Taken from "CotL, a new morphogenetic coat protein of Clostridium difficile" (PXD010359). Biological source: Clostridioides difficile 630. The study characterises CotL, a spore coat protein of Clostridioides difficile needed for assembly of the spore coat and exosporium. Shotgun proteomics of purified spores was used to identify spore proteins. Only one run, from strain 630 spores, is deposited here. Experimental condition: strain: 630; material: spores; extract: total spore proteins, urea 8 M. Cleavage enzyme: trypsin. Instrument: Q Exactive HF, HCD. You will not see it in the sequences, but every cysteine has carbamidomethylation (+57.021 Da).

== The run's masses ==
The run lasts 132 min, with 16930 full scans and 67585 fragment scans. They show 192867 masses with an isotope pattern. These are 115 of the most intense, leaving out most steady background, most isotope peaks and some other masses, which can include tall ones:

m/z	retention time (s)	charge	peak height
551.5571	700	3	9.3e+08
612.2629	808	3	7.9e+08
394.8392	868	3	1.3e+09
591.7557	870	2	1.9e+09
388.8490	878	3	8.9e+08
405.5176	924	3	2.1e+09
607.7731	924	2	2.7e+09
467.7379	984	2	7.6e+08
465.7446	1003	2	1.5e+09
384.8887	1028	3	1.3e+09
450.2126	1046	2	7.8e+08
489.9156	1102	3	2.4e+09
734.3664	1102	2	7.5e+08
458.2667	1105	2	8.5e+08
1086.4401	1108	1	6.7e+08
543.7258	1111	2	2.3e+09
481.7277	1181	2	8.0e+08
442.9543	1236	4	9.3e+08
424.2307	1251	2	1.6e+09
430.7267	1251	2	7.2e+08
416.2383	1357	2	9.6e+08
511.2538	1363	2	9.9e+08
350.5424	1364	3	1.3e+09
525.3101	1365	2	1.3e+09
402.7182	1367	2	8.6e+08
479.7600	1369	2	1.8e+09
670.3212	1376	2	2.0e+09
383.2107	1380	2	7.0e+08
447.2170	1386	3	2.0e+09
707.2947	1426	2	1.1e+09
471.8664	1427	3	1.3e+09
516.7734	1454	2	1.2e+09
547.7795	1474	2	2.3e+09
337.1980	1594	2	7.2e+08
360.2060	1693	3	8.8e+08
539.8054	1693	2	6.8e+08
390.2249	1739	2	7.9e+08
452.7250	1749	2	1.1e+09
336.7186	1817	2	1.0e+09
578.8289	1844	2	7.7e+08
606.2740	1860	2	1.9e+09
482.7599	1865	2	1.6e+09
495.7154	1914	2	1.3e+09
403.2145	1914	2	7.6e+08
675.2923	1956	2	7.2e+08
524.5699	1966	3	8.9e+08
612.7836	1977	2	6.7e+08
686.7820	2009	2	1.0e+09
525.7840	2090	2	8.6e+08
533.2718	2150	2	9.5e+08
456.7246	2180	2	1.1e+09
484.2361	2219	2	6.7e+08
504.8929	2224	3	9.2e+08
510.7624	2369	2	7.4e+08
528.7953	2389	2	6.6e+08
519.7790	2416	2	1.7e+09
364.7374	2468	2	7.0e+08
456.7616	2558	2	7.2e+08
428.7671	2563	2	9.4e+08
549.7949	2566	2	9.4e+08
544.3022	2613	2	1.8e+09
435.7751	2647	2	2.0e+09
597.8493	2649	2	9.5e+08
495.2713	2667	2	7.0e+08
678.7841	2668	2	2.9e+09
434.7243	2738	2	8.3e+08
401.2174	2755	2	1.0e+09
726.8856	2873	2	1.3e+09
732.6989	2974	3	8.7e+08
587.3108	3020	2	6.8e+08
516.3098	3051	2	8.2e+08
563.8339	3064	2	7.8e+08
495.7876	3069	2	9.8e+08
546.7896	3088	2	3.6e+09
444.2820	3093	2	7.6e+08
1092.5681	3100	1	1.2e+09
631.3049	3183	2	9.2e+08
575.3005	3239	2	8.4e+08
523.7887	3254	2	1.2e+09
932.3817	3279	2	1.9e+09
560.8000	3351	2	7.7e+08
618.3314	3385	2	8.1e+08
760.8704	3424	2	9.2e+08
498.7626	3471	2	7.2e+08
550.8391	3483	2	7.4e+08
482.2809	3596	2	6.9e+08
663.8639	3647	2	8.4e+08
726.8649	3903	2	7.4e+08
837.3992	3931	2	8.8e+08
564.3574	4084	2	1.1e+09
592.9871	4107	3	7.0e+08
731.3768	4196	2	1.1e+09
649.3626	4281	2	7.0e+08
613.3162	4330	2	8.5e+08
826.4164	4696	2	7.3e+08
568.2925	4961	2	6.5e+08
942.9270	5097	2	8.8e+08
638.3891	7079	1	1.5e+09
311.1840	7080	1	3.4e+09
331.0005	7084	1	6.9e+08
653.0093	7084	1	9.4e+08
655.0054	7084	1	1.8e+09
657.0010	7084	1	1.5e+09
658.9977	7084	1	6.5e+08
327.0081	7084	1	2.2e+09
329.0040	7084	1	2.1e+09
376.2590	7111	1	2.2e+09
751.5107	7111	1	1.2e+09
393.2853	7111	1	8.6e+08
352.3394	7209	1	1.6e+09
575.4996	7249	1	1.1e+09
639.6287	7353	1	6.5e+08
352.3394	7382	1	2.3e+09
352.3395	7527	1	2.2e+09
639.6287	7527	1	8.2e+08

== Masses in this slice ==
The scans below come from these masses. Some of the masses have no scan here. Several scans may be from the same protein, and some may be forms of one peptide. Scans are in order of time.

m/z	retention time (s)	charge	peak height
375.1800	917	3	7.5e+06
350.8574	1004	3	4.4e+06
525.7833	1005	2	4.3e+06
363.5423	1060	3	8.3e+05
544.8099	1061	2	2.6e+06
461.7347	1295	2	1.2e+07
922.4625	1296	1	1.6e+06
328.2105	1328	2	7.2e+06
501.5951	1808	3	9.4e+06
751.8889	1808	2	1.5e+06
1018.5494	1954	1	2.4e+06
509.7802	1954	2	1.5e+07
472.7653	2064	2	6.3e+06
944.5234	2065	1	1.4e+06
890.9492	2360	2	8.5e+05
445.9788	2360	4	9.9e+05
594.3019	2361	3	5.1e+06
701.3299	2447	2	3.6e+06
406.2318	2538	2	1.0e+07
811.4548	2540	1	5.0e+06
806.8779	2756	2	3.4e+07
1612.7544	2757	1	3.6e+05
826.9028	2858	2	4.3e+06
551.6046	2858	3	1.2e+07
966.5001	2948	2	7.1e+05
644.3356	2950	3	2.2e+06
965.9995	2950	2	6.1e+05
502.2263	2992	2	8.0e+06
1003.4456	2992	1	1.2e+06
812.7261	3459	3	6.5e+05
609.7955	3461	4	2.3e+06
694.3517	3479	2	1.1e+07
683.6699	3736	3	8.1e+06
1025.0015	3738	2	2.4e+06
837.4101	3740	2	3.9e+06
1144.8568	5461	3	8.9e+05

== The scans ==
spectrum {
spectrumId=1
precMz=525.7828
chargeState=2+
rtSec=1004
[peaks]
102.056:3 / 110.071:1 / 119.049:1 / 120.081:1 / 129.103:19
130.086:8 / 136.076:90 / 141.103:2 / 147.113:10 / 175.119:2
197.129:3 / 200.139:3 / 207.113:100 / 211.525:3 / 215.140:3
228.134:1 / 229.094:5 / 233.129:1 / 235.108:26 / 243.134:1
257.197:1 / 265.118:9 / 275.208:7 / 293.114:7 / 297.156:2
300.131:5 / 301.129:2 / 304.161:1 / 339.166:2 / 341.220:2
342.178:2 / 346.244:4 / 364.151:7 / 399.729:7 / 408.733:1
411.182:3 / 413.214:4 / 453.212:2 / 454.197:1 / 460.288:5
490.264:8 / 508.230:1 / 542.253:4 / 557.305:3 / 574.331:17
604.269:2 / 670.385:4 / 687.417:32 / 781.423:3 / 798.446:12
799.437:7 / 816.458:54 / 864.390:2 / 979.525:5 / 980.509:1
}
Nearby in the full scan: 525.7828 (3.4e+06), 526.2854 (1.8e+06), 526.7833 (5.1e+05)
Candidate: AYELNNAKK (prob. 0.99)
Source protein: Stage V sporulation protein D (Sporulation-specific penicillin-binding protein) (spoVD, Q182Z0)
Explained peaks: 102.056 is immonium E; 129.103 is y1-H2O; 130.086 is y1-NH3; 136.076 is immonium Y; 147.113 is y1; 200.139 is internal AK; 207.113 is a2; 215.140 is internal EL-CO; 228.134 is internal LN; 229.094 is internal NN; 235.108 is b2; 243.134 is internal EL; 257.197 is y2-H2O; 265.118 is internal YE-CO; 275.208 is y2; 293.114 is internal YE; 300.131 is internal NNA; 342.178 is internal LNN; 346.244 is y3; 364.151 is b3; 399.729 is y7-H2O++; 408.733 is y7++; 413.214 is internal LNNA; 460.288 is y4; 490.264 is y8++; 557.305 is y5-NH3; 574.331 is y5; 670.385 is y6-NH3; 687.417 is y6; 798.446 is y7-H2O; 799.437 is y7-NH3; 816.458 is y7; 979.525 is y8

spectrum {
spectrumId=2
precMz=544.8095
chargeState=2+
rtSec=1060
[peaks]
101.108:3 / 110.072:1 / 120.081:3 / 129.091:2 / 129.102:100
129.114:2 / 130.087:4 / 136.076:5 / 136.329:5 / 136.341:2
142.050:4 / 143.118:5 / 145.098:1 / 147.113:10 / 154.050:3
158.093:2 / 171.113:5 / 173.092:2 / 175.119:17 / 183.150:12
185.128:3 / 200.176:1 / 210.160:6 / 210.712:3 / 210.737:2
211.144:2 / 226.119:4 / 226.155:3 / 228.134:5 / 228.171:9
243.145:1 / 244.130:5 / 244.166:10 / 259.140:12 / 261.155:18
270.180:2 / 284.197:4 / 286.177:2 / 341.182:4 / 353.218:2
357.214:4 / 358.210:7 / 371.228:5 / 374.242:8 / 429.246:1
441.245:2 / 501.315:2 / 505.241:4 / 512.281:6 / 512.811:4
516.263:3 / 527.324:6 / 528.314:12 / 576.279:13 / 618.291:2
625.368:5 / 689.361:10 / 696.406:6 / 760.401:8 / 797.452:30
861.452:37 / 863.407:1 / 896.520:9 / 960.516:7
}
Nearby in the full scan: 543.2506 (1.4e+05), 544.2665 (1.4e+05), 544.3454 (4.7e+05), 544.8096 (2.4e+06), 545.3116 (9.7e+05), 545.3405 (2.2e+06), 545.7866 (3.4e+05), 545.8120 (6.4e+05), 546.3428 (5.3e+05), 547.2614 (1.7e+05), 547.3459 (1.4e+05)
Candidate: KVTAIAM(+15.99)NPK (prob. 0.99)
Source protein: Stage V sporulation protein D (Sporulation-specific penicillin-binding protein) (spoVD, Q182Z0)
Explained peaks: 101.108 is a1; 129.102 is y1-H2O; 130.087 is y1-NH3; 147.113 is y1; 200.176 is a2; 210.160 is b2-H2O; 211.144 is b2-NH3; 226.155 is y2-H2O; 228.171 is b2; 244.166 is y2; 286.177 is internal TAI; 341.182 is y3-NH3; 357.214 is internal TAIA; 358.210 is y3; 441.245 is y4-CH4SO; 505.241 is y4; 512.281 is y5-CH4SO; 512.811 is precursor-CH4SO++; 576.279 is y5; 625.368 is y6-CH4SO; 689.361 is y6; 696.406 is y7-CH4SO; 760.401 is y7; 797.452 is y8-CH4SO; 861.452 is y8; 896.520 is y9-CH4SO; 960.516 is y9

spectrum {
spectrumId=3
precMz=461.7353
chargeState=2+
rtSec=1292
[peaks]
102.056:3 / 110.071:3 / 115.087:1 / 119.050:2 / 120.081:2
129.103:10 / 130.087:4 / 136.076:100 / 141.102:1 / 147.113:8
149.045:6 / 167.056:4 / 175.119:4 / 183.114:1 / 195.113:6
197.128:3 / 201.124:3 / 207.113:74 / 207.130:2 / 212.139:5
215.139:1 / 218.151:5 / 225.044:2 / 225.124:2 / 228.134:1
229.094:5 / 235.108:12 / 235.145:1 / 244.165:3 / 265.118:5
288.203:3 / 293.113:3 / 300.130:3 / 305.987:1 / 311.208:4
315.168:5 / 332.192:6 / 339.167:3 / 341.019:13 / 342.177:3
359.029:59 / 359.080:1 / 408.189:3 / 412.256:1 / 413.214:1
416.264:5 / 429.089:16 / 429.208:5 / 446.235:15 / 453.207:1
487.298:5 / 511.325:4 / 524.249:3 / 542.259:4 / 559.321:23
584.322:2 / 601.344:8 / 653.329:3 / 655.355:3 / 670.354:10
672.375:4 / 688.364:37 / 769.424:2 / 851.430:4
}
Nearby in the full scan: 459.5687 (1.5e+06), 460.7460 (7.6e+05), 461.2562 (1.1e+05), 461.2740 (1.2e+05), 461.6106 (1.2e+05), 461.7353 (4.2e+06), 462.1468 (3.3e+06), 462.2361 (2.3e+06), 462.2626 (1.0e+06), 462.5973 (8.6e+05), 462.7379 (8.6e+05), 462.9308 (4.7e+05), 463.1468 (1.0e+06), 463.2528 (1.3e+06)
Relative to scan 1, this peptide measures about 128.09 Da lighter. Shared peaks include scan 1's b2 and y1. Moved by the same mass: that scan's y3 to 218.151 (y2 here), y4 to 332.192 (y3 here), y5 to 446.235 (y4 here), y6 to 559.321 (y5 here), y7 to 688.364 (y6 here).
Candidate: AYELNNAK (prob. 0.99)
Source protein: Stage V sporulation protein D (Sporulation-specific penicillin-binding protein) (spoVD, Q182Z0)
Explained peaks: 102.056 is immonium E; 129.103 is y1-H2O; 130.087 is y1-NH3; 136.076 is immonium Y; 147.113 is y1; 201.124 is y2-NH3; 207.113 is a2; 218.151 is y2; 228.134 is internal LN; 229.094 is internal NN; 235.108 is b2; 265.118 is internal YE-CO; 293.113 is internal YE; 300.130 is internal NNA; 315.168 is y3-NH3; 332.192 is y3; 342.177 is internal LNN; 413.214 is internal LNNA; 429.208 is y4-NH3; 446.235 is y4; 559.321 is y5; 670.354 is y6-H2O; 688.364 is y6; 851.430 is y7

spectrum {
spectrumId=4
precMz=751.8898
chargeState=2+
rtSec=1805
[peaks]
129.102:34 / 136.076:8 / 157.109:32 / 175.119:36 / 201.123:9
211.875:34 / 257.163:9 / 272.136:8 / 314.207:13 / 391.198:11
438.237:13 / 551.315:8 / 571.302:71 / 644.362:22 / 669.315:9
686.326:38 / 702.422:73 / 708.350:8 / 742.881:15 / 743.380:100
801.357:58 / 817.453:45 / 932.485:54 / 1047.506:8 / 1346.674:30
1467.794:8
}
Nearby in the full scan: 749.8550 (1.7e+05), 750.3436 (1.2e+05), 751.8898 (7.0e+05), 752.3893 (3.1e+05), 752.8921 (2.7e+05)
Candidate: RWIDDDKASQIR (prob. 0.99)
Source protein: Stage V sporulation protein D (Sporulation-specific penicillin-binding protein) (spoVD, Q182Z0)
Explained peaks: 157.109 is y1-H2O; 175.119 is y1; 571.302 is b4; 686.326 is b5; 702.422 is y6; 742.881 is precursor-H2O++; 743.380 is precursor-NH3++; 801.357 is b6; 817.453 is y7; 932.485 is y8; 1047.506 is y9; 1346.674 is y11

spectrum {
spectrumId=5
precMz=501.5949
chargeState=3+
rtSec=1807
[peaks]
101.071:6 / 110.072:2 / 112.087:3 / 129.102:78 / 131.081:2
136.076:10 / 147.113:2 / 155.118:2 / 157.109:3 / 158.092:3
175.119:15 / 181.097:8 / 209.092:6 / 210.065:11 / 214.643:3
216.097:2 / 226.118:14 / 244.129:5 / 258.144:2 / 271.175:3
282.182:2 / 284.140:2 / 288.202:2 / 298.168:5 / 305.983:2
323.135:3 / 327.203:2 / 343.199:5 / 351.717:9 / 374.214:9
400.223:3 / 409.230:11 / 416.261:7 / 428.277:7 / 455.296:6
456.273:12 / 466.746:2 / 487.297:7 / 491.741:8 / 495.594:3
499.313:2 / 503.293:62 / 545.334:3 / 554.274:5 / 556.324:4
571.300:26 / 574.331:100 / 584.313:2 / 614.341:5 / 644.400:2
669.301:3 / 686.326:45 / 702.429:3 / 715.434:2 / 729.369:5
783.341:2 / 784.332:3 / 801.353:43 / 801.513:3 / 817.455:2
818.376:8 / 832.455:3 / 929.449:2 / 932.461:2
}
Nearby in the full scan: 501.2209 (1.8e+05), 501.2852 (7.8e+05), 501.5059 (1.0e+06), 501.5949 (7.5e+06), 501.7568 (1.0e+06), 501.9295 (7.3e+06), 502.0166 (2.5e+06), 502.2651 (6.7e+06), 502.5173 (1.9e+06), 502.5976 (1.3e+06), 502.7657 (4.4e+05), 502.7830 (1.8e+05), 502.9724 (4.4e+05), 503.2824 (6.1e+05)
Same neutral mass as scan 4, at another charge and at about the same time. Recurring here: scan 4's b4, b5, b6, y1, y6 and y7.
Candidate: RWIDDDKASQIR (prob. 0.99)
Source protein: Stage V sporulation protein D (Sporulation-specific penicillin-binding protein) (spoVD, Q182Z0)
Explained peaks: 101.071 is immonium Q; 112.087 is immonium R-NH3; 157.109 is y1-H2O; 158.092 is y1-NH3; 175.119 is y1; 216.097 is internal SQ; 244.129 is internal DK; 271.175 is y2-NH3; 288.202 is y2; 351.717 is y6++; 400.223 is y7-H2O++; 409.230 is y7++; 416.261 is y3; 428.277 is a3; 456.273 is b3; 466.746 is y8++; 491.741 is b8-H2O++; 495.594 is precursor-H2O+++; 503.293 is y4; 554.274 is b4-NH3; 556.324 is y5-H2O; 571.300 is b4; 574.331 is y5; 669.301 is b5-NH3; 686.326 is b5; 702.429 is y6; 783.341 is b6-H2O; 784.332 is b6-NH3; 801.353 is b6; 817.455 is y7; 929.449 is b7

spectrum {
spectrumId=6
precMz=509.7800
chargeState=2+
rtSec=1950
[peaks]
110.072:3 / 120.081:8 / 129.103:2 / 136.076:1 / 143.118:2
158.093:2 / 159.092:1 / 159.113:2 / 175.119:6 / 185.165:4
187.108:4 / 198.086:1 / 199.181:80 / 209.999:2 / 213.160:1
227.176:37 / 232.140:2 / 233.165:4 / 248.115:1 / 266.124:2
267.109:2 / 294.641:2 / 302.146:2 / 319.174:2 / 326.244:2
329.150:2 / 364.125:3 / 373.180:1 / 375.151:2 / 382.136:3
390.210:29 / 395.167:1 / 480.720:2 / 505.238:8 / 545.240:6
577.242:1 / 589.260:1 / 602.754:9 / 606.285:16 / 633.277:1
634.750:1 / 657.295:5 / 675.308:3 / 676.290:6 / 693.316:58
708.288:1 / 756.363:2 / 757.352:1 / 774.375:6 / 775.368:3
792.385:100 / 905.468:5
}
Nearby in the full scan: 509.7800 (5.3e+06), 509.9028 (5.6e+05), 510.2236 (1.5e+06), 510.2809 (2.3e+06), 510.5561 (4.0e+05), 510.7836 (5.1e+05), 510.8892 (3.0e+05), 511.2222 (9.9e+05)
Candidate: LIVSTDASGR (prob. 0.99)
Source protein: Stage V sporulation protein D (Sporulation-specific penicillin-binding protein) (spoVD, Q182Z0)
Explained peaks: 158.093 is y1-NH3; 159.113 is internal VS-CO; 175.119 is y1; 185.165 is internal IV-CO; 187.108 is internal VS; 199.181 is a2; 213.160 is internal IV; 227.176 is b2; 232.140 is y2; 294.641 is y6-H2O++; 302.146 is y3-NH3; 319.174 is y3; 326.244 is b3; 373.180 is y4-NH3; 375.151 is internal STDA; 390.210 is y4; 505.238 is y5; 589.260 is y6-NH3; 606.285 is y6; 675.308 is y7-H2O; 676.290 is y7-NH3; 693.316 is y7; 774.375 is y8-H2O; 792.385 is y8; 905.468 is y9

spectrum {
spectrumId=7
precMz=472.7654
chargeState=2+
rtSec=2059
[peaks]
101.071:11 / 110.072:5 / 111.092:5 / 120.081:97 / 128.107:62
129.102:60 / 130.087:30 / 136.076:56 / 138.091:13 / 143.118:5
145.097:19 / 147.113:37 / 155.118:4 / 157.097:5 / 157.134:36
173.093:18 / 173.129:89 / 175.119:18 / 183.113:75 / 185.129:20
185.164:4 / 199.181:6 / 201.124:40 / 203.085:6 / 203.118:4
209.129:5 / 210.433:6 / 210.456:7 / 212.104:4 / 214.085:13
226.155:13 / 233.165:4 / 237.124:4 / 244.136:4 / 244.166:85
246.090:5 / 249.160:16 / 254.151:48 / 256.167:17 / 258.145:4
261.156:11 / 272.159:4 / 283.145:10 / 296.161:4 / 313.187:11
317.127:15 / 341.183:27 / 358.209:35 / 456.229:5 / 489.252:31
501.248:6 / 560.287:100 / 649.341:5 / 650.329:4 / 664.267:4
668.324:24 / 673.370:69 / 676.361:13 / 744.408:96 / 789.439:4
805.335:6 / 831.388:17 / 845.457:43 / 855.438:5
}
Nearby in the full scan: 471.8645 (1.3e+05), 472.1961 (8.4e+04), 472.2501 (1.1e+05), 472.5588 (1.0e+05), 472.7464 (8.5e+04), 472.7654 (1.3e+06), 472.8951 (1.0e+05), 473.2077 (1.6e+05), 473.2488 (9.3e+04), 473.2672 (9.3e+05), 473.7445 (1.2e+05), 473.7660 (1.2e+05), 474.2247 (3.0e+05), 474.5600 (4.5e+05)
Relative to scan 2, the neutral mass is about 144.09 Da lighter. Shared peaks include that scan's y1, y2 and y3.
Candidate: VTAIAMNPK (prob. 0.99)
Source protein: Stage V sporulation protein D (Sporulation-specific penicillin-binding protein) (spoVD, Q182Z0)
Explained peaks: 129.102 is y1-H2O; 130.087 is y1-NH3; 145.097 is internal TA-CO; 147.113 is y1; 157.134 is internal AI-CO; 173.093 is internal TA; 173.129 is a2; 183.113 is b2-H2O; 185.129 is internal AI; 201.124 is b2; 203.085 is internal AM; 212.104 is internal NP; 226.155 is y2-H2O; 244.166 is y2; 246.090 is internal MN; 254.151 is b3-H2O; 256.167 is internal AIA; 272.159 is b3; 317.127 is internal AMN; 341.183 is y3-NH3; 358.209 is y3; 489.252 is y4; 560.287 is y5; 673.370 is y6; 744.408 is y7; 845.457 is y8

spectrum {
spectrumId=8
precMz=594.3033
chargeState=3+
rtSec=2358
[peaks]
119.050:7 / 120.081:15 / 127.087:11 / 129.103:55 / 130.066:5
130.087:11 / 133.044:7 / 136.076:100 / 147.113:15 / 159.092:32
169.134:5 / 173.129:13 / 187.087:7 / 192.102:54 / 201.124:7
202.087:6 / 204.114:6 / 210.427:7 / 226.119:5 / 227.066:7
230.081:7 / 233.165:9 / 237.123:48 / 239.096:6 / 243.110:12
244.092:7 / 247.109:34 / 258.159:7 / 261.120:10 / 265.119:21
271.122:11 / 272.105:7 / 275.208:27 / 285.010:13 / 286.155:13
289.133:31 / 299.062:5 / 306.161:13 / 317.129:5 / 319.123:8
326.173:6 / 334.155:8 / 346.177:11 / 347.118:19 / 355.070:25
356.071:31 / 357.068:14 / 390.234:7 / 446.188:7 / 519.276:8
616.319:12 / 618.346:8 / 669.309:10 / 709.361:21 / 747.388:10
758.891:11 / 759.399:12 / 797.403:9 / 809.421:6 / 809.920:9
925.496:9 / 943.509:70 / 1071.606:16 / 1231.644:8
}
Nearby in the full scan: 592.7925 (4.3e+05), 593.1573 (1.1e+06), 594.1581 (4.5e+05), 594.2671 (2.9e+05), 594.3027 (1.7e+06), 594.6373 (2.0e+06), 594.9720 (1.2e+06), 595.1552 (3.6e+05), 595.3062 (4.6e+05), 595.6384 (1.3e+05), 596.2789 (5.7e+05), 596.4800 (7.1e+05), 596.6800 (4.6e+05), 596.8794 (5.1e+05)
Candidate: YTVWCKPVEVEDKK (prob. 0.99)
Source protein: Stage V sporulation protein D (Sporulation-specific penicillin-binding protein) (spoVD, Q182Z0)
Explained peaks: 129.103 is y1-H2O; 130.087 is y1-NH3; 133.044 is immonium C(cam); 136.076 is immonium Y; 147.113 is y1; 159.092 is immonium W; 173.129 is internal TV-CO; 201.124 is internal TV; 237.123 is a2; 247.109 is b2-H2O; 258.159 is internal VW-CO; 265.119 is b2; 275.208 is y2; 286.155 is internal VW; 289.133 is internal CK; 319.123 is internal WC-CO; 326.173 is internal PVE; 346.177 is b3-H2O; 347.118 is internal WC; 390.234 is y3; 446.188 is internal VWC; 519.276 is y4; 616.319 is y10++; 618.346 is y5; 669.309 is internal PVEVED; 709.361 is y11++; 747.388 is y6; 758.891 is y12++; 759.399 is y12++ 13C; 809.421 is y13++; 809.920 is y13++ 13C; 925.496 is y8-H2O; 943.509 is y8; 1071.606 is y9; 1231.644 is y10

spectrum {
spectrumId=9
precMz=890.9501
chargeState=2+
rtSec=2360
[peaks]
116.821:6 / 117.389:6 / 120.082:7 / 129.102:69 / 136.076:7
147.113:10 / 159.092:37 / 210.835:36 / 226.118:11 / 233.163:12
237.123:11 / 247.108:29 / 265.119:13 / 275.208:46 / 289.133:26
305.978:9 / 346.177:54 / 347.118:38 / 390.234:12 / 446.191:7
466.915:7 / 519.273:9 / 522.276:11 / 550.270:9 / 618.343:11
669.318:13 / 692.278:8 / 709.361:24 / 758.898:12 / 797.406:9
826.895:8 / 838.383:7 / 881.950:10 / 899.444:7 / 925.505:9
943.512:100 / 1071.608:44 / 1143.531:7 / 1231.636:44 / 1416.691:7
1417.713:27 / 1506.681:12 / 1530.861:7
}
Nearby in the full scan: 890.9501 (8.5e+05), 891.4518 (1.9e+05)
The same neutral mass as scan 8, at another charge and at about the same time. Shared peaks include scan 8's y3, y4, y5, y8, y9, y10, y11++ and y12++.
Candidate: YTVWCKPVEVEDKK (prob. 0.99)
Source protein: Stage V sporulation protein D (Sporulation-specific penicillin-binding protein) (spoVD, Q182Z0)
Explained peaks: 129.102 is y1-H2O; 136.076 is immonium Y; 147.113 is y1; 159.092 is immonium W; 237.123 is a2; 247.108 is b2-H2O; 265.119 is b2; 275.208 is y2; 289.133 is internal CK; 346.177 is b3-H2O; 347.118 is internal WC; 390.234 is y3; 519.273 is y4; 550.270 is b4; 618.343 is y5; 692.278 is b5-H2O; 709.361 is y11++; 758.898 is y12++; 838.383 is b6; 881.950 is precursor-H2O++; 925.505 is y8-H2O; 943.512 is y8; 1071.608 is y9; 1231.636 is y10; 1417.713 is y11; 1506.681 is b12

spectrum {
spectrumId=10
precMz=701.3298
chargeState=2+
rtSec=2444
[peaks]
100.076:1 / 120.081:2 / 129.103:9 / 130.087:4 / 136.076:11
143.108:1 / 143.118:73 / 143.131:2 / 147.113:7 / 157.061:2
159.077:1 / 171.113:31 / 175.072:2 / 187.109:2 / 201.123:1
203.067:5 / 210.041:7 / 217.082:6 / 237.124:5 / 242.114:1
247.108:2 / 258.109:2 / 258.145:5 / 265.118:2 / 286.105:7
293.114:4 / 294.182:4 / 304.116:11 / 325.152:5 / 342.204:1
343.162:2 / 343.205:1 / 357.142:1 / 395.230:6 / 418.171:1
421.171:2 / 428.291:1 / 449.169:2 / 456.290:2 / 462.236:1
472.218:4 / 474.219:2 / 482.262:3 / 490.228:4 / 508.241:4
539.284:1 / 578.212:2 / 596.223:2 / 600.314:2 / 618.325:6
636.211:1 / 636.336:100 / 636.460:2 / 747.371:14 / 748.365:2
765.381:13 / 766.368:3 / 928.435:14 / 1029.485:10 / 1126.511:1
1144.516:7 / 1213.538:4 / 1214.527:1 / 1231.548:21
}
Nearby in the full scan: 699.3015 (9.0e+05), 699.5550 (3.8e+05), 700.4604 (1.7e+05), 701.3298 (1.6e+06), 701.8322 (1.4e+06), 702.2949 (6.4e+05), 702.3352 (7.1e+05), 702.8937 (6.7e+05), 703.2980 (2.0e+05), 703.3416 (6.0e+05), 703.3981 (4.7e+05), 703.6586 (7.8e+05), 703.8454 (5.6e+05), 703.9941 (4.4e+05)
Candidate: AVSDTYEPGSTFK (prob. 0.99)
Source protein: Stage V sporulation protein D (Sporulation-specific penicillin-binding protein) (spoVD, Q182Z0)
Explained peaks: 120.081 is immonium F; 129.103 is y1-H2O; 130.087 is y1-NH3; 136.076 is immonium Y; 143.118 is a2; 147.113 is y1; 171.113 is b2; 175.072 is internal SD-CO; 187.109 is internal VS; 203.067 is internal SD; 217.082 is internal DT; 237.124 is internal TY-CO; 242.114 is internal PGS; 247.108 is internal TY-H2O; 258.145 is b3; 265.118 is internal TY; 286.105 is internal SDT-H2O; 293.114 is internal YE; 294.182 is y2; 304.116 is internal SDT; 343.162 is internal PGST; 395.230 is y3; 474.219 is b5; 482.262 is y4; 490.228 is internal PGSTF; 539.284 is y5; 618.325 is y6-H2O; 636.336 is y6; 747.371 is y7-H2O; 765.381 is y7; 928.435 is y8; 1029.485 is y9; 1126.511 is y10-H2O; 1144.516 is y10; 1213.538 is y11-H2O; 1214.527 is y11-NH3; 1231.548 is y11

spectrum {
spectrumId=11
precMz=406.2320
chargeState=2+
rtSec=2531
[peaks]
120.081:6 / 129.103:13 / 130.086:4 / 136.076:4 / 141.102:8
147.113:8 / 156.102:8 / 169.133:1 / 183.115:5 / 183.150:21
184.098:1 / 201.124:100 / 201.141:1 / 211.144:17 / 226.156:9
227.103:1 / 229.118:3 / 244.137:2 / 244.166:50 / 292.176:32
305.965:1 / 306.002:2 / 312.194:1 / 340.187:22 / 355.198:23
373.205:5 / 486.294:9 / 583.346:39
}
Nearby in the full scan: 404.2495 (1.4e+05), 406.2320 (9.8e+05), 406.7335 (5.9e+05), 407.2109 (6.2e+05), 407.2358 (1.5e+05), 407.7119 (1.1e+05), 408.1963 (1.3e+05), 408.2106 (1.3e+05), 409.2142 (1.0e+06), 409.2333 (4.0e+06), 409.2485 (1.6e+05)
Candidate: DIPIEPK (prob. 0.95)
Source protein: Stage V sporulation protein D (Sporulation-specific penicillin-binding protein) (spoVD, Q182Z0)
Explained peaks: 129.103 is y1-H2O; 130.086 is y1-NH3; 147.113 is y1; 183.150 is internal IP-CO; 201.124 is a2; 211.144 is internal IP; 226.156 is y2-H2O; 227.103 is internal EP; 229.118 is b2; 244.166 is y2; 292.176 is y5++; 340.187 is internal PIE; 355.198 is y3-H2O; 373.205 is y3; 486.294 is y4; 583.346 is y5

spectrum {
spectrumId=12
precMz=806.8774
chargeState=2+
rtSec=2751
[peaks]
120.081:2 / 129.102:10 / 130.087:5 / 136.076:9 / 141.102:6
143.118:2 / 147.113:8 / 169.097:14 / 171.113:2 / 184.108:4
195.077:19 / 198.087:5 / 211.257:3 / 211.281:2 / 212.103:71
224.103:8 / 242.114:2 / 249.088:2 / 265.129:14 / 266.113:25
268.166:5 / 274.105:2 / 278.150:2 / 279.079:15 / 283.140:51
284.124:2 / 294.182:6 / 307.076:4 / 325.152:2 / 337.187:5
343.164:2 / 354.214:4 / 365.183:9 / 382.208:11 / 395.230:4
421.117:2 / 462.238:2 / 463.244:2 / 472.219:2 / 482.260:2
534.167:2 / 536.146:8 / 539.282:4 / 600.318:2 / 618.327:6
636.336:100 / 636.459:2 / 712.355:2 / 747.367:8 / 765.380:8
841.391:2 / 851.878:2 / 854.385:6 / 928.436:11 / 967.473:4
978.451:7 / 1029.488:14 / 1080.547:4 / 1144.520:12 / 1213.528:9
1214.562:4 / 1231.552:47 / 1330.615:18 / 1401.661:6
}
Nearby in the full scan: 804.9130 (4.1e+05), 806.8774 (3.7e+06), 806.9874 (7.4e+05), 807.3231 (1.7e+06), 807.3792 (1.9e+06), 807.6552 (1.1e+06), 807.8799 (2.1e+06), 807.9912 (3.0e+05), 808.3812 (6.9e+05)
Compared with scan 10, the neutral mass is about 211.10 Da heavier. The peaks in common include that scan's y4, y5, y6, y7, y8, y9, y10 and y11. Moved by the same mass: that scan's b2 to 382.208 (b4 here).
Candidate: NPAVSDTYEPGSTFK (prob. 0.99)
Source protein: Stage V sporulation protein D (Sporulation-specific penicillin-binding protein) (spoVD, Q182Z0)
Explained peaks: 120.081 is immonium F; 129.102 is y1-H2O; 130.087 is y1-NH3; 136.076 is immonium Y; 141.102 is internal PA-CO; 143.118 is internal AV-CO; 147.113 is y1; 169.097 is internal PA; 171.113 is internal AV; 184.108 is a2; 195.077 is b2-NH3; 212.103 is b2; 224.103 is internal PGS-H2O; 242.114 is internal PGS; 265.129 is b3-H2O; 266.113 is b3-NH3; 268.166 is internal PAV; 283.140 is b3; 284.124 is internal EPG; 294.182 is y2; 343.164 is internal PGST; 354.214 is a4; 365.183 is b4-NH3; 382.208 is b4; 395.230 is y3; 482.260 is y4; 539.282 is y5; 618.327 is y6-H2O; 636.336 is y6; 747.367 is y7-H2O; 765.380 is y7; 928.436 is y8; 1029.488 is y9; 1144.520 is y10; 1213.528 is y11-H2O; 1231.552 is y11; 1330.615 is y12; 1401.661 is y13

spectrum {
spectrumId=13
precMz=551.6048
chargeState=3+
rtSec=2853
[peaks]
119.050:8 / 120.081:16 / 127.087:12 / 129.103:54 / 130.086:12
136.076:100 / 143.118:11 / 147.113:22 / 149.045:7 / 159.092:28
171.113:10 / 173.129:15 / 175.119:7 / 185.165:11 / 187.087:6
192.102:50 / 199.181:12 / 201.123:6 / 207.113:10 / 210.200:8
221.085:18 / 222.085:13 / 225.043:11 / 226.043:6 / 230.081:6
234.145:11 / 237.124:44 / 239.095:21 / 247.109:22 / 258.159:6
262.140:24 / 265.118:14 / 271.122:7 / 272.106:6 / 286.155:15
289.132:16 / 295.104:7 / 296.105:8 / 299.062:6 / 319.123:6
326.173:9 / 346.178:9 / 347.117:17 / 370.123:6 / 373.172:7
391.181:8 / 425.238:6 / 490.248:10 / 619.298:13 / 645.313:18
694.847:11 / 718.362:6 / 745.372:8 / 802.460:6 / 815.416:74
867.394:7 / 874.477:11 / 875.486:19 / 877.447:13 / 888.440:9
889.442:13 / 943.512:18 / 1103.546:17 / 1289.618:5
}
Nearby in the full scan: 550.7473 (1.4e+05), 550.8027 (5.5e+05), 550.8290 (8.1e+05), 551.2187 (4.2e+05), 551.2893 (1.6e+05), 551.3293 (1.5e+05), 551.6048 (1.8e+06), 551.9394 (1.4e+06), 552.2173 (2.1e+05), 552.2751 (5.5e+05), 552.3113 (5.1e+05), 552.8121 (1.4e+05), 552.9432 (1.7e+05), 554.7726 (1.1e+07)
Against scan 9, the neutral mass is about 128.09 Da lighter. Shared peaks include that scan's b2 and y1. Shifted by that mass: that scan's y3 to 262.140 (y2 here), y4 to 391.181 (y3 here), y5 to 490.248 (y4 here), y8 to 815.416 (y7 here), y9 to 943.512 (y8 here).
Candidate: YTVWCKPVEVEDK (prob. 0.99)
Source protein: Stage V sporulation protein D (Sporulation-specific penicillin-binding protein) (spoVD, Q182Z0)
Explained peaks: 129.103 is y1-H2O; 130.086 is y1-NH3; 136.076 is immonium Y; 147.113 is y1; 159.092 is immonium W; 173.129 is internal TV-CO; 187.087 is y3-H2O++; 201.123 is internal TV; 237.124 is a2; 247.109 is b2-H2O; 258.159 is internal VW-CO; 262.140 is y2; 265.118 is b2; 286.155 is internal VW; 289.132 is internal CK; 319.123 is internal WC-CO; 326.173 is internal PVE; 346.178 is b3-H2O; 347.117 is internal WC; 373.172 is y3-H2O; 391.181 is y3; 425.238 is internal PVEV; 490.248 is y4; 619.298 is y5; 645.313 is y10++; 694.847 is y11++; 718.362 is y6; 745.372 is y12++; 815.416 is y7; 943.512 is y8; 1103.546 is y9; 1289.618 is y10

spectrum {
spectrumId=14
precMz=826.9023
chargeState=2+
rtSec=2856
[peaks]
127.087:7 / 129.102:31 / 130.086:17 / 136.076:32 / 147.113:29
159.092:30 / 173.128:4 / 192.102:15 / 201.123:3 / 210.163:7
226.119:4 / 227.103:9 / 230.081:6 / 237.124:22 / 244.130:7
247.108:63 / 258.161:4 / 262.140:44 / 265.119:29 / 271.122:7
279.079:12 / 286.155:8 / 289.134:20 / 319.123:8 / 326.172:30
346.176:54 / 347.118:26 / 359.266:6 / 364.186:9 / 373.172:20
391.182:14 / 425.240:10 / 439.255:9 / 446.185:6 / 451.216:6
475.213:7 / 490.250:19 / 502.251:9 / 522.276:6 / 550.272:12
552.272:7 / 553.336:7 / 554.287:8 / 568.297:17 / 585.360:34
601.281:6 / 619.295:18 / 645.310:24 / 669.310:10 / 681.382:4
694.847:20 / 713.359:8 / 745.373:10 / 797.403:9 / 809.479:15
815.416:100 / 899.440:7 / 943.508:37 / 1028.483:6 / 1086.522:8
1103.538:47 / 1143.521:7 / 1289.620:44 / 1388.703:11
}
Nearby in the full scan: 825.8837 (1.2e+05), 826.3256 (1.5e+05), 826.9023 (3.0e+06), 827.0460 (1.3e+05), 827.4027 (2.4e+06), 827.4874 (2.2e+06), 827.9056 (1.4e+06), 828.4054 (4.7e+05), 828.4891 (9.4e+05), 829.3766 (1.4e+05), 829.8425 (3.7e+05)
The same neutral mass as scan 13, at another charge and at about the same time. Recurring here: that scan's y5, y7, y8, y9, y10, y10++, y11++ and y12++.
Candidate: YTVWCKPVEVEDK (prob. 0.99)
Source protein: Stage V sporulation protein D (Sporulation-specific penicillin-binding protein) (spoVD, Q182Z0)
Explained peaks: 129.102 is y1-H2O; 130.086 is y1-NH3; 136.076 is immonium Y; 147.113 is y1; 159.092 is immonium W; 173.128 is internal TV-CO; 201.123 is internal TV; 237.124 is a2; 244.130 is y2-H2O; 247.108 is b2-H2O; 258.161 is internal VW-CO; 262.140 is y2; 265.119 is b2; 286.155 is internal VW; 289.134 is internal CK; 319.123 is internal WC-CO; 326.172 is internal PVE; 346.176 is b3-H2O; 347.118 is internal WC; 364.186 is b3; 373.172 is y3-H2O; 391.182 is y3; 425.240 is internal PVEV; 446.185 is internal VWC; 475.213 is internal WCK; 490.250 is y4; 550.272 is b4; 552.272 is y9++; 601.281 is y5-H2O; 619.295 is y5; 645.310 is y10++; 669.310 is internal PVEVED; 694.847 is y11++; 745.373 is y12++; 797.403 is y7-H2O; 815.416 is y7; 943.508 is y8; 1086.522 is y9-NH3; 1103.538 is y9; 1289.620 is y10; 1388.703 is y11

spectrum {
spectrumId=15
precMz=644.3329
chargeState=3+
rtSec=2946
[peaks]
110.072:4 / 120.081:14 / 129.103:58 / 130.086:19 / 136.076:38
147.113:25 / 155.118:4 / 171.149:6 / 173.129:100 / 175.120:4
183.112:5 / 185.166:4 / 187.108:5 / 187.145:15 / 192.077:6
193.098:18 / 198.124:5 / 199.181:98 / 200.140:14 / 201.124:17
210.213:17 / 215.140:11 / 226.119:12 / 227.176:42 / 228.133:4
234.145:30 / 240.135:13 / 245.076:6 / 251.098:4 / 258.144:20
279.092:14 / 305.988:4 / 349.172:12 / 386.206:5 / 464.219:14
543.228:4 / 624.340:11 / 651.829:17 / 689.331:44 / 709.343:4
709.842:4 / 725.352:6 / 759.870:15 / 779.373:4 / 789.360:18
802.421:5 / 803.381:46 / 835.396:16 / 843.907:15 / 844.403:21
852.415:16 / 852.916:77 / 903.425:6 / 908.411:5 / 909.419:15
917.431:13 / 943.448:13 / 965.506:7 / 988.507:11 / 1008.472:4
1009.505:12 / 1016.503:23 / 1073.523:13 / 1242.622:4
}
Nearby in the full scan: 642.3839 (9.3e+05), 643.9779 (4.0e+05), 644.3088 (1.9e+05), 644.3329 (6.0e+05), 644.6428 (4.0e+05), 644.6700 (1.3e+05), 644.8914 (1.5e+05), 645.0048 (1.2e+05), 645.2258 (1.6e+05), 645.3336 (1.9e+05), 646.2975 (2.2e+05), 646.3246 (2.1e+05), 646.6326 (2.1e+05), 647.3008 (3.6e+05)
Candidate: LIVSTDASGREIPQGMEK (prob. 0.99)
Source protein: Stage V sporulation protein D (Sporulation-specific penicillin-binding protein) (spoVD, Q182Z0)
Explained peaks: 129.103 is y1-H2O; 130.086 is y1-NH3; 147.113 is y1; 187.108 is internal VS; 198.124 is internal PQ-CO; 199.181 is a2; 226.119 is internal PQ; 227.176 is b2; 258.144 is y2-H2O; 464.219 is y4; 543.228 is internal PQGME; 651.829 is y12++; 689.331 is y6; 709.343 is y13++; 709.842 is y13++ 13C; 759.870 is y14++; 802.421 is y7; 803.381 is y15++; 843.907 is y16-H2O++; 844.403 is y16-NH3++; 852.916 is y16++

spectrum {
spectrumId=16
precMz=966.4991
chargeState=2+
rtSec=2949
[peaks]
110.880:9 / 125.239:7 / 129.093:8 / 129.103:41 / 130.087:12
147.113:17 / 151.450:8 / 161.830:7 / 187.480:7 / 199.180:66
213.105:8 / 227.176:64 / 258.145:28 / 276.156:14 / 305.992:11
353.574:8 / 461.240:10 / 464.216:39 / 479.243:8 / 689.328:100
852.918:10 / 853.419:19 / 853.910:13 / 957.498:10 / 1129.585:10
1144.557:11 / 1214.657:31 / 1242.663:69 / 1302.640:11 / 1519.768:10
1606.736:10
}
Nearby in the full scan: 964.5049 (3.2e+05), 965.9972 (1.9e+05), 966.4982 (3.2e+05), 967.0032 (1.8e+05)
Candidate: LIVSTDASGREIPQGMEK picked at isotope +1 (prob. 0.90)
Source protein: Stage V sporulation protein D (Sporulation-specific penicillin-binding protein) (spoVD, Q182Z0)
Explained peaks: 129.103 is y1-H2O; 130.087 is y1-NH3; 147.113 is y1; 199.180 is a2; 227.176 is b2; 258.145 is y2-H2O; 276.156 is y2; 464.216 is y4; 689.328 is y6; 852.918 is y16++; 853.419 is y16++ 13C; 957.498 is precursor-NH3++; 1129.585 is b11; 1242.663 is b12; 1302.640 is y12

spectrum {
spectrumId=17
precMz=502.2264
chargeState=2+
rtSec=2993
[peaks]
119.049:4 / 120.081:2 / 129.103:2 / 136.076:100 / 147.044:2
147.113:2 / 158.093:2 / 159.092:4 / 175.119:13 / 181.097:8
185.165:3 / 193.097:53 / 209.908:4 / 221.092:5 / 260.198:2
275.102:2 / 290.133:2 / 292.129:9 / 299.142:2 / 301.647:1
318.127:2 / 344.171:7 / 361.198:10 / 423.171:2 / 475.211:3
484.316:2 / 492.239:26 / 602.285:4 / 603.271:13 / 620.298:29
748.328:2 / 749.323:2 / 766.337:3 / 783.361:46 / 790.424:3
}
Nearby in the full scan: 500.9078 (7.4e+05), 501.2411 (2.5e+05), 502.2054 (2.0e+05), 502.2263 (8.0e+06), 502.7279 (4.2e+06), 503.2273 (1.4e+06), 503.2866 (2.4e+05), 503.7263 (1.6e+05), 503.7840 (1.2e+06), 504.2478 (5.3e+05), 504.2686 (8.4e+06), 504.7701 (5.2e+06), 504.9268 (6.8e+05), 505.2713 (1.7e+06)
Candidate: GYYQMWR (prob. 0.99)
Source protein: Stage V sporulation protein D (Sporulation-specific penicillin-binding protein) (spoVD, Q182Z0)
Explained peaks: 136.076 is immonium Y; 158.093 is y1-NH3; 159.092 is immonium W; 175.119 is y1; 193.097 is a2; 221.092 is b2; 290.133 is internal MW-CO; 292.129 is internal YQ; 318.127 is internal MW; 344.171 is y2-NH3; 361.198 is y2; 423.171 is internal YQM; 475.211 is y3-NH3; 492.239 is y3; 602.285 is y4-H2O; 603.271 is y4-NH3; 620.298 is y4; 766.337 is y5-NH3; 783.361 is y5

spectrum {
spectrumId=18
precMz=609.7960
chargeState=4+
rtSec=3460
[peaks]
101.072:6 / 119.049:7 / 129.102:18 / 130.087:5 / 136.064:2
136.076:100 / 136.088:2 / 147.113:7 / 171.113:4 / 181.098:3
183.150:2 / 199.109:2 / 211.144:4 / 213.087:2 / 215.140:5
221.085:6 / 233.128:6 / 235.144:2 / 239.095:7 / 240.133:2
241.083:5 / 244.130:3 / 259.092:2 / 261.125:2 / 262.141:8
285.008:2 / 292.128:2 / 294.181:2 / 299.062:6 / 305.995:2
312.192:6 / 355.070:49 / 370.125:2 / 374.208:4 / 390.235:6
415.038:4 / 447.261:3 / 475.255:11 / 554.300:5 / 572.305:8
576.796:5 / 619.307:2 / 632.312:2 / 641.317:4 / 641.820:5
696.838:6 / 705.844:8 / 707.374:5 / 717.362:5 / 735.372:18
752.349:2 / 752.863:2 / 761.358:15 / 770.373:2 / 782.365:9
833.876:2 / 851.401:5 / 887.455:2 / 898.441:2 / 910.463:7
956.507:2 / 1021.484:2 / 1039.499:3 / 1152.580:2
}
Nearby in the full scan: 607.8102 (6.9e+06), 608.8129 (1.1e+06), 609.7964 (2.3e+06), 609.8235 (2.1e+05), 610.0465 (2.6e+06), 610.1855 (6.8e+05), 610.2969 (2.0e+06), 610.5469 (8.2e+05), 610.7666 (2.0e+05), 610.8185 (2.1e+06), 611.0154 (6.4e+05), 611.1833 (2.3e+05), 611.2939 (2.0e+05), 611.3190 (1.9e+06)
Candidate: TPIYPYYQEELEKYNDKDK (prob. 0.98)
Source protein: Stage V sporulation protein D (Sporulation-specific penicillin-binding protein) (spoVD, Q182Z0)
Explained peaks: 101.072 is immonium Q; 129.102 is y1-H2O; 130.087 is y1-NH3; 136.076 is immonium Y; 147.113 is y1; 171.113 is a2; 181.098 is b2-H2O; 183.150 is internal PI-CO; 199.109 is b2; 211.144 is internal PI; 233.128 is internal YP-CO; 241.083 is internal EE-H2O; 244.130 is y2-H2O; 259.092 is internal EE; 261.125 is internal YP; 262.141 is y2; 292.128 is internal YQ; 294.181 is b3-H2O; 312.192 is b3; 374.208 is internal PIY; 390.235 is y3; 447.261 is a4; 475.255 is b4; 554.300 is b5-H2O; 572.305 is b5; 576.796 is y9++; 619.307 is y5; 632.312 is y10-H2O++; 641.317 is y10++; 641.820 is y10++ 13C; 696.838 is y11-H2O++; 705.844 is y11++; 707.374 is a6; 717.362 is b6-H2O; 735.372 is b6; 761.358 is y12-NH3++; 782.365 is y6; 851.401 is y13++; 898.441 is b7; 910.463 is y7; 1021.484 is y8-H2O; 1039.499 is y8; 1152.580 is y9

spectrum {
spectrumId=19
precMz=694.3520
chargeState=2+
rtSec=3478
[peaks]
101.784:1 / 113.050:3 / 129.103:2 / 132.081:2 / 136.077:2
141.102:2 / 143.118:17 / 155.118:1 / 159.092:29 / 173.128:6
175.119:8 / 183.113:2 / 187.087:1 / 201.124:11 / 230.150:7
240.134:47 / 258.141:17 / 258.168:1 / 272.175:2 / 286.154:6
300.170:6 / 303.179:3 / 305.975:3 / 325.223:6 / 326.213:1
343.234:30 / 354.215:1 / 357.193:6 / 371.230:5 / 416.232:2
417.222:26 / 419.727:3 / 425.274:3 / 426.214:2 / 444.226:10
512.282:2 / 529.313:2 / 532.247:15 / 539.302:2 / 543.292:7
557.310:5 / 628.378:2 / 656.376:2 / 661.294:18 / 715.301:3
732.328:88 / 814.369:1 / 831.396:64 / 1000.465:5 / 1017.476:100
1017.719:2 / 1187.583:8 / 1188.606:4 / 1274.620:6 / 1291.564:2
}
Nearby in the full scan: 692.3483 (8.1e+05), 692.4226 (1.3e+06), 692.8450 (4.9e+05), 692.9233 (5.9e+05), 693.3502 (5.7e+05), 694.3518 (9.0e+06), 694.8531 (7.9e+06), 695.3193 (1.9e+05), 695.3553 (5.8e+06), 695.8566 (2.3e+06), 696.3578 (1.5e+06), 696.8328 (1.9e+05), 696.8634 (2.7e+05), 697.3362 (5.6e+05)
Candidate: LSGIWVAEDNQR (prob. 0.99)
Source protein: Stage V sporulation protein D (Sporulation-specific penicillin-binding protein) (spoVD, Q182Z0)
Explained peaks: 159.092 is immonium W; 173.128 is a2; 175.119 is y1; 183.113 is b2-H2O; 201.124 is b2; 230.150 is a3; 240.134 is b3-H2O; 272.175 is internal IW-CO; 286.154 is y2-NH3; 300.170 is internal IW; 303.179 is y2; 343.234 is a4; 357.193 is internal GIW; 371.230 is b4; 417.222 is y3; 444.226 is internal SGIW; 529.313 is a5; 532.247 is y4; 539.302 is b5-H2O; 557.310 is b5; 628.378 is a6; 656.376 is b6; 661.294 is y5; 715.301 is y6-NH3; 732.328 is y6; 814.369 is y7-NH3; 831.396 is y7; 1017.476 is y8; 1187.583 is y10; 1274.620 is y11

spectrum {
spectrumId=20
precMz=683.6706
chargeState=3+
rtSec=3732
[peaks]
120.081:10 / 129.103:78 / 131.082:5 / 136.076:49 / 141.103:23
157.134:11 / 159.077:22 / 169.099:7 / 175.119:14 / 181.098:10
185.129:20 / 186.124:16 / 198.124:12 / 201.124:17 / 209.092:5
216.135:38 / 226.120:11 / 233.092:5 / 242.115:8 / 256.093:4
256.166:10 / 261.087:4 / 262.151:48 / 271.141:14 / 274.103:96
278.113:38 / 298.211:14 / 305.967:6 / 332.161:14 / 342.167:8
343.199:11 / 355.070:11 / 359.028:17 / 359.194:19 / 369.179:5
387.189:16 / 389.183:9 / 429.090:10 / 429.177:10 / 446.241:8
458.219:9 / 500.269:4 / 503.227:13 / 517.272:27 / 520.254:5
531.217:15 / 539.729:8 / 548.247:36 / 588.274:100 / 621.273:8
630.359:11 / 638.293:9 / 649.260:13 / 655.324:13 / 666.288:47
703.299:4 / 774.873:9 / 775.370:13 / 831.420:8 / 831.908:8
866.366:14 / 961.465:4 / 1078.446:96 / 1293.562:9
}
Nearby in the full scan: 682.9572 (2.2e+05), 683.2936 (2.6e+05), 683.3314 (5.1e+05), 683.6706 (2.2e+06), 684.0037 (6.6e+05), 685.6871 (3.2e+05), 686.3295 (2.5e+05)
Candidate: TGDILALASKPDYDPNDSR picked at isotope +1 (prob. 0.99)
Source protein: Stage V sporulation protein D (Sporulation-specific penicillin-binding protein) (spoVD, Q182Z0)
Explained peaks: 131.082 is a2; 136.076 is immonium Y; 157.134 is internal LA-CO; 159.077 is b2; 175.119 is y1; 185.129 is internal LA; 198.124 is internal SK-H2O; 216.135 is internal SK; 256.093 is b3-H2O; 256.166 is internal ALA; 262.151 is y2; 274.103 is b3; 298.211 is internal ILA; 343.199 is internal ALAS; 359.194 is a4; 369.179 is b4-H2O; 387.189 is b4; 500.269 is b5; 531.217 is y9-NH3++; 539.729 is y9++; 588.274 is y5; 638.293 is y11-H2O++; 703.299 is y6; 774.873 is y14++; 775.370 is y14++ 13C; 831.420 is y15++; 866.366 is y7; 1078.446 is y9; 1293.562 is y11

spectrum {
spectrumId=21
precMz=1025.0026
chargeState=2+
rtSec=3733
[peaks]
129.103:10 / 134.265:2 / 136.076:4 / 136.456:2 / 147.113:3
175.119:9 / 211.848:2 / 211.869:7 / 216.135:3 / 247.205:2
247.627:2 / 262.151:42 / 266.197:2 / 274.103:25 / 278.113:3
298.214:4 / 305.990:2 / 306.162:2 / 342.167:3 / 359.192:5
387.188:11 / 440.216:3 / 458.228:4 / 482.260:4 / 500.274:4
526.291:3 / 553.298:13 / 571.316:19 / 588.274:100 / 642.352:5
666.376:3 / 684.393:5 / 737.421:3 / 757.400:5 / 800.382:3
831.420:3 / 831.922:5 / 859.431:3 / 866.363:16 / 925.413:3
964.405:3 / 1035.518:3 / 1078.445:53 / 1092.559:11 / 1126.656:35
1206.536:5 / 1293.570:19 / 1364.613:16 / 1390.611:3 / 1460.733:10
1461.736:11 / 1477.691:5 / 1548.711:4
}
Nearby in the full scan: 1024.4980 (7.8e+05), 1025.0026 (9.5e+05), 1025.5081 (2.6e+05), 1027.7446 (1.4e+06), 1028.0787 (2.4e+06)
Candidate: TGDILALASKPDYDPNDSR picked at isotope +1 (prob. 0.99)
Source protein: Stage V sporulation protein D (Sporulation-specific penicillin-binding protein) (spoVD, Q182Z0)
Explained peaks: 136.076 is immonium Y; 175.119 is y1; 216.135 is internal SK; 262.151 is y2; 274.103 is b3; 298.214 is internal ILA; 359.192 is a4; 387.188 is b4; 482.260 is b5-H2O; 500.274 is b5; 553.298 is b6-H2O; 571.316 is b6; 588.274 is y5; 666.376 is b7-H2O; 684.393 is b7; 737.421 is b8-H2O; 831.420 is y15++; 831.922 is y15++ 13C; 866.363 is y7; 1078.445 is y9; 1206.536 is y10; 1293.570 is y11; 1364.613 is y12; 1460.733 is b14; 1461.736 is b14 13C; 1477.691 is y13; 1548.711 is y14

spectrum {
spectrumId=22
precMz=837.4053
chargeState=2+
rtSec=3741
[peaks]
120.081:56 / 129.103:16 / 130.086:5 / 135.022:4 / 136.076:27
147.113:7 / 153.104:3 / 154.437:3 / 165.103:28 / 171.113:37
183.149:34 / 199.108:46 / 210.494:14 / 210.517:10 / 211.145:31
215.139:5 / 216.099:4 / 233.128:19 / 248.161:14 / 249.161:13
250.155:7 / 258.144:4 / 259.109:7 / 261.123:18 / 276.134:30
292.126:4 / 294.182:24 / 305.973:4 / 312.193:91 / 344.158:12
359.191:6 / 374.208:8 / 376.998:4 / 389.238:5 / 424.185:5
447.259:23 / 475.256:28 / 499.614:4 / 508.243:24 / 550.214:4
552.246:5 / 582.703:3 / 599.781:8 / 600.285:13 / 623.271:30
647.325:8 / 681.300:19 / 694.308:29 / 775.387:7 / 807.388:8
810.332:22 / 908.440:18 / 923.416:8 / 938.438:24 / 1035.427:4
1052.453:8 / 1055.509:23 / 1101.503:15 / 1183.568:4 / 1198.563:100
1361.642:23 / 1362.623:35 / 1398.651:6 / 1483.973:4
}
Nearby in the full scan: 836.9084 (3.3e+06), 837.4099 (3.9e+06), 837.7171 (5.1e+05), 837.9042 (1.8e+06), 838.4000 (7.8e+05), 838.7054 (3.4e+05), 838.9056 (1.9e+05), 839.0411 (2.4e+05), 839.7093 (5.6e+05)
Candidate: TPIYPYYQEELEK picked at isotope +1 (prob. 0.90)
Source protein: Stage V sporulation protein D (Sporulation-specific penicillin-binding protein) (spoVD, Q182Z0)
Explained peaks: 129.103 is y1-H2O; 130.086 is y1-NH3; 136.076 is immonium Y; 147.113 is y1; 171.113 is a2; 183.149 is internal PI-CO; 199.108 is b2; 211.145 is internal PI; 233.128 is internal YP-CO; 258.144 is y2-H2O; 261.123 is internal YP; 294.182 is b3-H2O; 312.193 is b3; 374.208 is internal PIY; 389.238 is y3; 424.185 is internal YPY; 447.259 is a4; 475.256 is b4; 550.214 is internal YQEE; 552.246 is internal PYYQ; 599.781 is y9++; 600.285 is y9++ 13C; 647.325 is y5; 775.387 is y6; 810.332 is internal PYYQEE; 938.438 is y7; 1101.503 is y8; 1198.563 is y9; 1361.642 is y10

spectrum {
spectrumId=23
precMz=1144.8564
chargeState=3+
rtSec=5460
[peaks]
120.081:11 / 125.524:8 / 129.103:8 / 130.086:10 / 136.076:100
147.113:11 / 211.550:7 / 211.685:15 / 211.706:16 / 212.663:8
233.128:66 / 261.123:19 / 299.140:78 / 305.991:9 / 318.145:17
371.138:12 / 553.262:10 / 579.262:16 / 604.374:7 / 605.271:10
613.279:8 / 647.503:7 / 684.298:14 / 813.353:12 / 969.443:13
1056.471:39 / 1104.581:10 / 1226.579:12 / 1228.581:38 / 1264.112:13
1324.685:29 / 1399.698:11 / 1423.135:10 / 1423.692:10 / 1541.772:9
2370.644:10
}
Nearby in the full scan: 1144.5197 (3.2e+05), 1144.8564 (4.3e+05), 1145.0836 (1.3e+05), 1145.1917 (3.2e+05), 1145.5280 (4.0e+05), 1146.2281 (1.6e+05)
Candidate: YYPYGNFAPYVLGHTSSDATGISGVEMQYDK picked at isotope +2 (prob. 0.50); alternatively YYPYGN(+0.98)FAPYVLGHTSSDATGISGVEMQYDK picked at isotope +1 (prob. 0.10)
Either deamidation, or the instrument picked a heavier isotope.
Source protein: Stage V sporulation protein D (Sporulation-specific penicillin-binding protein) (spoVD, Q182Z0), if the peptide is right
Explained peaks under the best match: 120.081 is immonium F; 129.103 is y1-H2O; 130.086 is y1-NH3; 136.076 is immonium Y; 147.113 is y1; 233.128 is internal YP-CO; 261.123 is internal YP; 299.140 is a2; 318.145 is internal PYG; 553.262 is y4; 579.262 is internal PYGNF; 605.271 is y11-NH3++; 684.298 is y5; 813.353 is y6; 969.443 is y8; 1056.471 is y9; 1226.579 is y11

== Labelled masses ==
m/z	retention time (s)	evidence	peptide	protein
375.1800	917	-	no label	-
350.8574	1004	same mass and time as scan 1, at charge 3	AYELNNAKK	spoVD
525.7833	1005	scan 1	AYELNNAKK	spoVD
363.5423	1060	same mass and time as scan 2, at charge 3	KVTAIAM(+15.99)NPK	spoVD
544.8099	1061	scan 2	KVTAIAM(+15.99)NPK	spoVD
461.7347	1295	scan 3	AYELNNAK	spoVD
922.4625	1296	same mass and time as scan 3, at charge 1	AYELNNAK	spoVD
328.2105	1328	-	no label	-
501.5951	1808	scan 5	RWIDDDKASQIR	spoVD
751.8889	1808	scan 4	RWIDDDKASQIR	spoVD
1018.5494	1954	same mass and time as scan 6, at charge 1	LIVSTDASGR	spoVD
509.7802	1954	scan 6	LIVSTDASGR	spoVD
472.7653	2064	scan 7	VTAIAMNPK	spoVD
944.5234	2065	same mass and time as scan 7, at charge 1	VTAIAMNPK	spoVD
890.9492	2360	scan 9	YTVWCKPVEVEDKK	spoVD
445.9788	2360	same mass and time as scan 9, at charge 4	YTVWCKPVEVEDKK	spoVD
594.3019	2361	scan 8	YTVWCKPVEVEDKK	spoVD
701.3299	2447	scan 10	AVSDTYEPGSTFK	spoVD
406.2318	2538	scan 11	DIPIEPK	spoVD
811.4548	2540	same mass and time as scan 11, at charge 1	DIPIEPK	spoVD
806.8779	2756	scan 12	NPAVSDTYEPGSTFK	spoVD
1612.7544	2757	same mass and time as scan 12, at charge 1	NPAVSDTYEPGSTFK	spoVD
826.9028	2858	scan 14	YTVWCKPVEVEDK	spoVD
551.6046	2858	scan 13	YTVWCKPVEVEDK	spoVD
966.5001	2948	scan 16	LIVSTDASGREIPQGMEK picked at isotope +1	spoVD
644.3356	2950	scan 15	LIVSTDASGREIPQGMEK	spoVD
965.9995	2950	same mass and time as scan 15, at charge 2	LIVSTDASGREIPQGMEK	spoVD
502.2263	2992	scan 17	GYYQMWR	spoVD
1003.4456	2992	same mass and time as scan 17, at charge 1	GYYQMWR	spoVD
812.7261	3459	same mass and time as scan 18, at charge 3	TPIYPYYQEELEKYNDKDK	spoVD
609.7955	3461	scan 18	TPIYPYYQEELEKYNDKDK	spoVD
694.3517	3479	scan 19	LSGIWVAEDNQR	spoVD
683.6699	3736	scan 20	TGDILALASKPDYDPNDSR picked at isotope +1	spoVD
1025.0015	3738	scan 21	TGDILALASKPDYDPNDSR picked at isotope +1	spoVD
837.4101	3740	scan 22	TPIYPYYQEELEK picked at isotope +1	spoVD
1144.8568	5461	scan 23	YYPYGNFAPYVLGHTSSDATGISGVEMQYDK picked at isotope +2 (only a guess)	spoVD, if the peptide is right

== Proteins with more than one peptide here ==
- Scans 1, 2, 3, 4, 5, 6, 7, 8, 9, 10, 11, 12, 13, 14, 15, 16, 17, 18, 19, 20, 21 and 22: 17 peptides of Stage V sporulation protein D (Sporulation-specific penicillin-binding protein) (spoVD, Q182Z0). These scans cover residues 52-58, 77-90, 123-134, 138-149, 189-206, 235-290 and 293-314 of its 659 residues. Scan 23 may belong here too.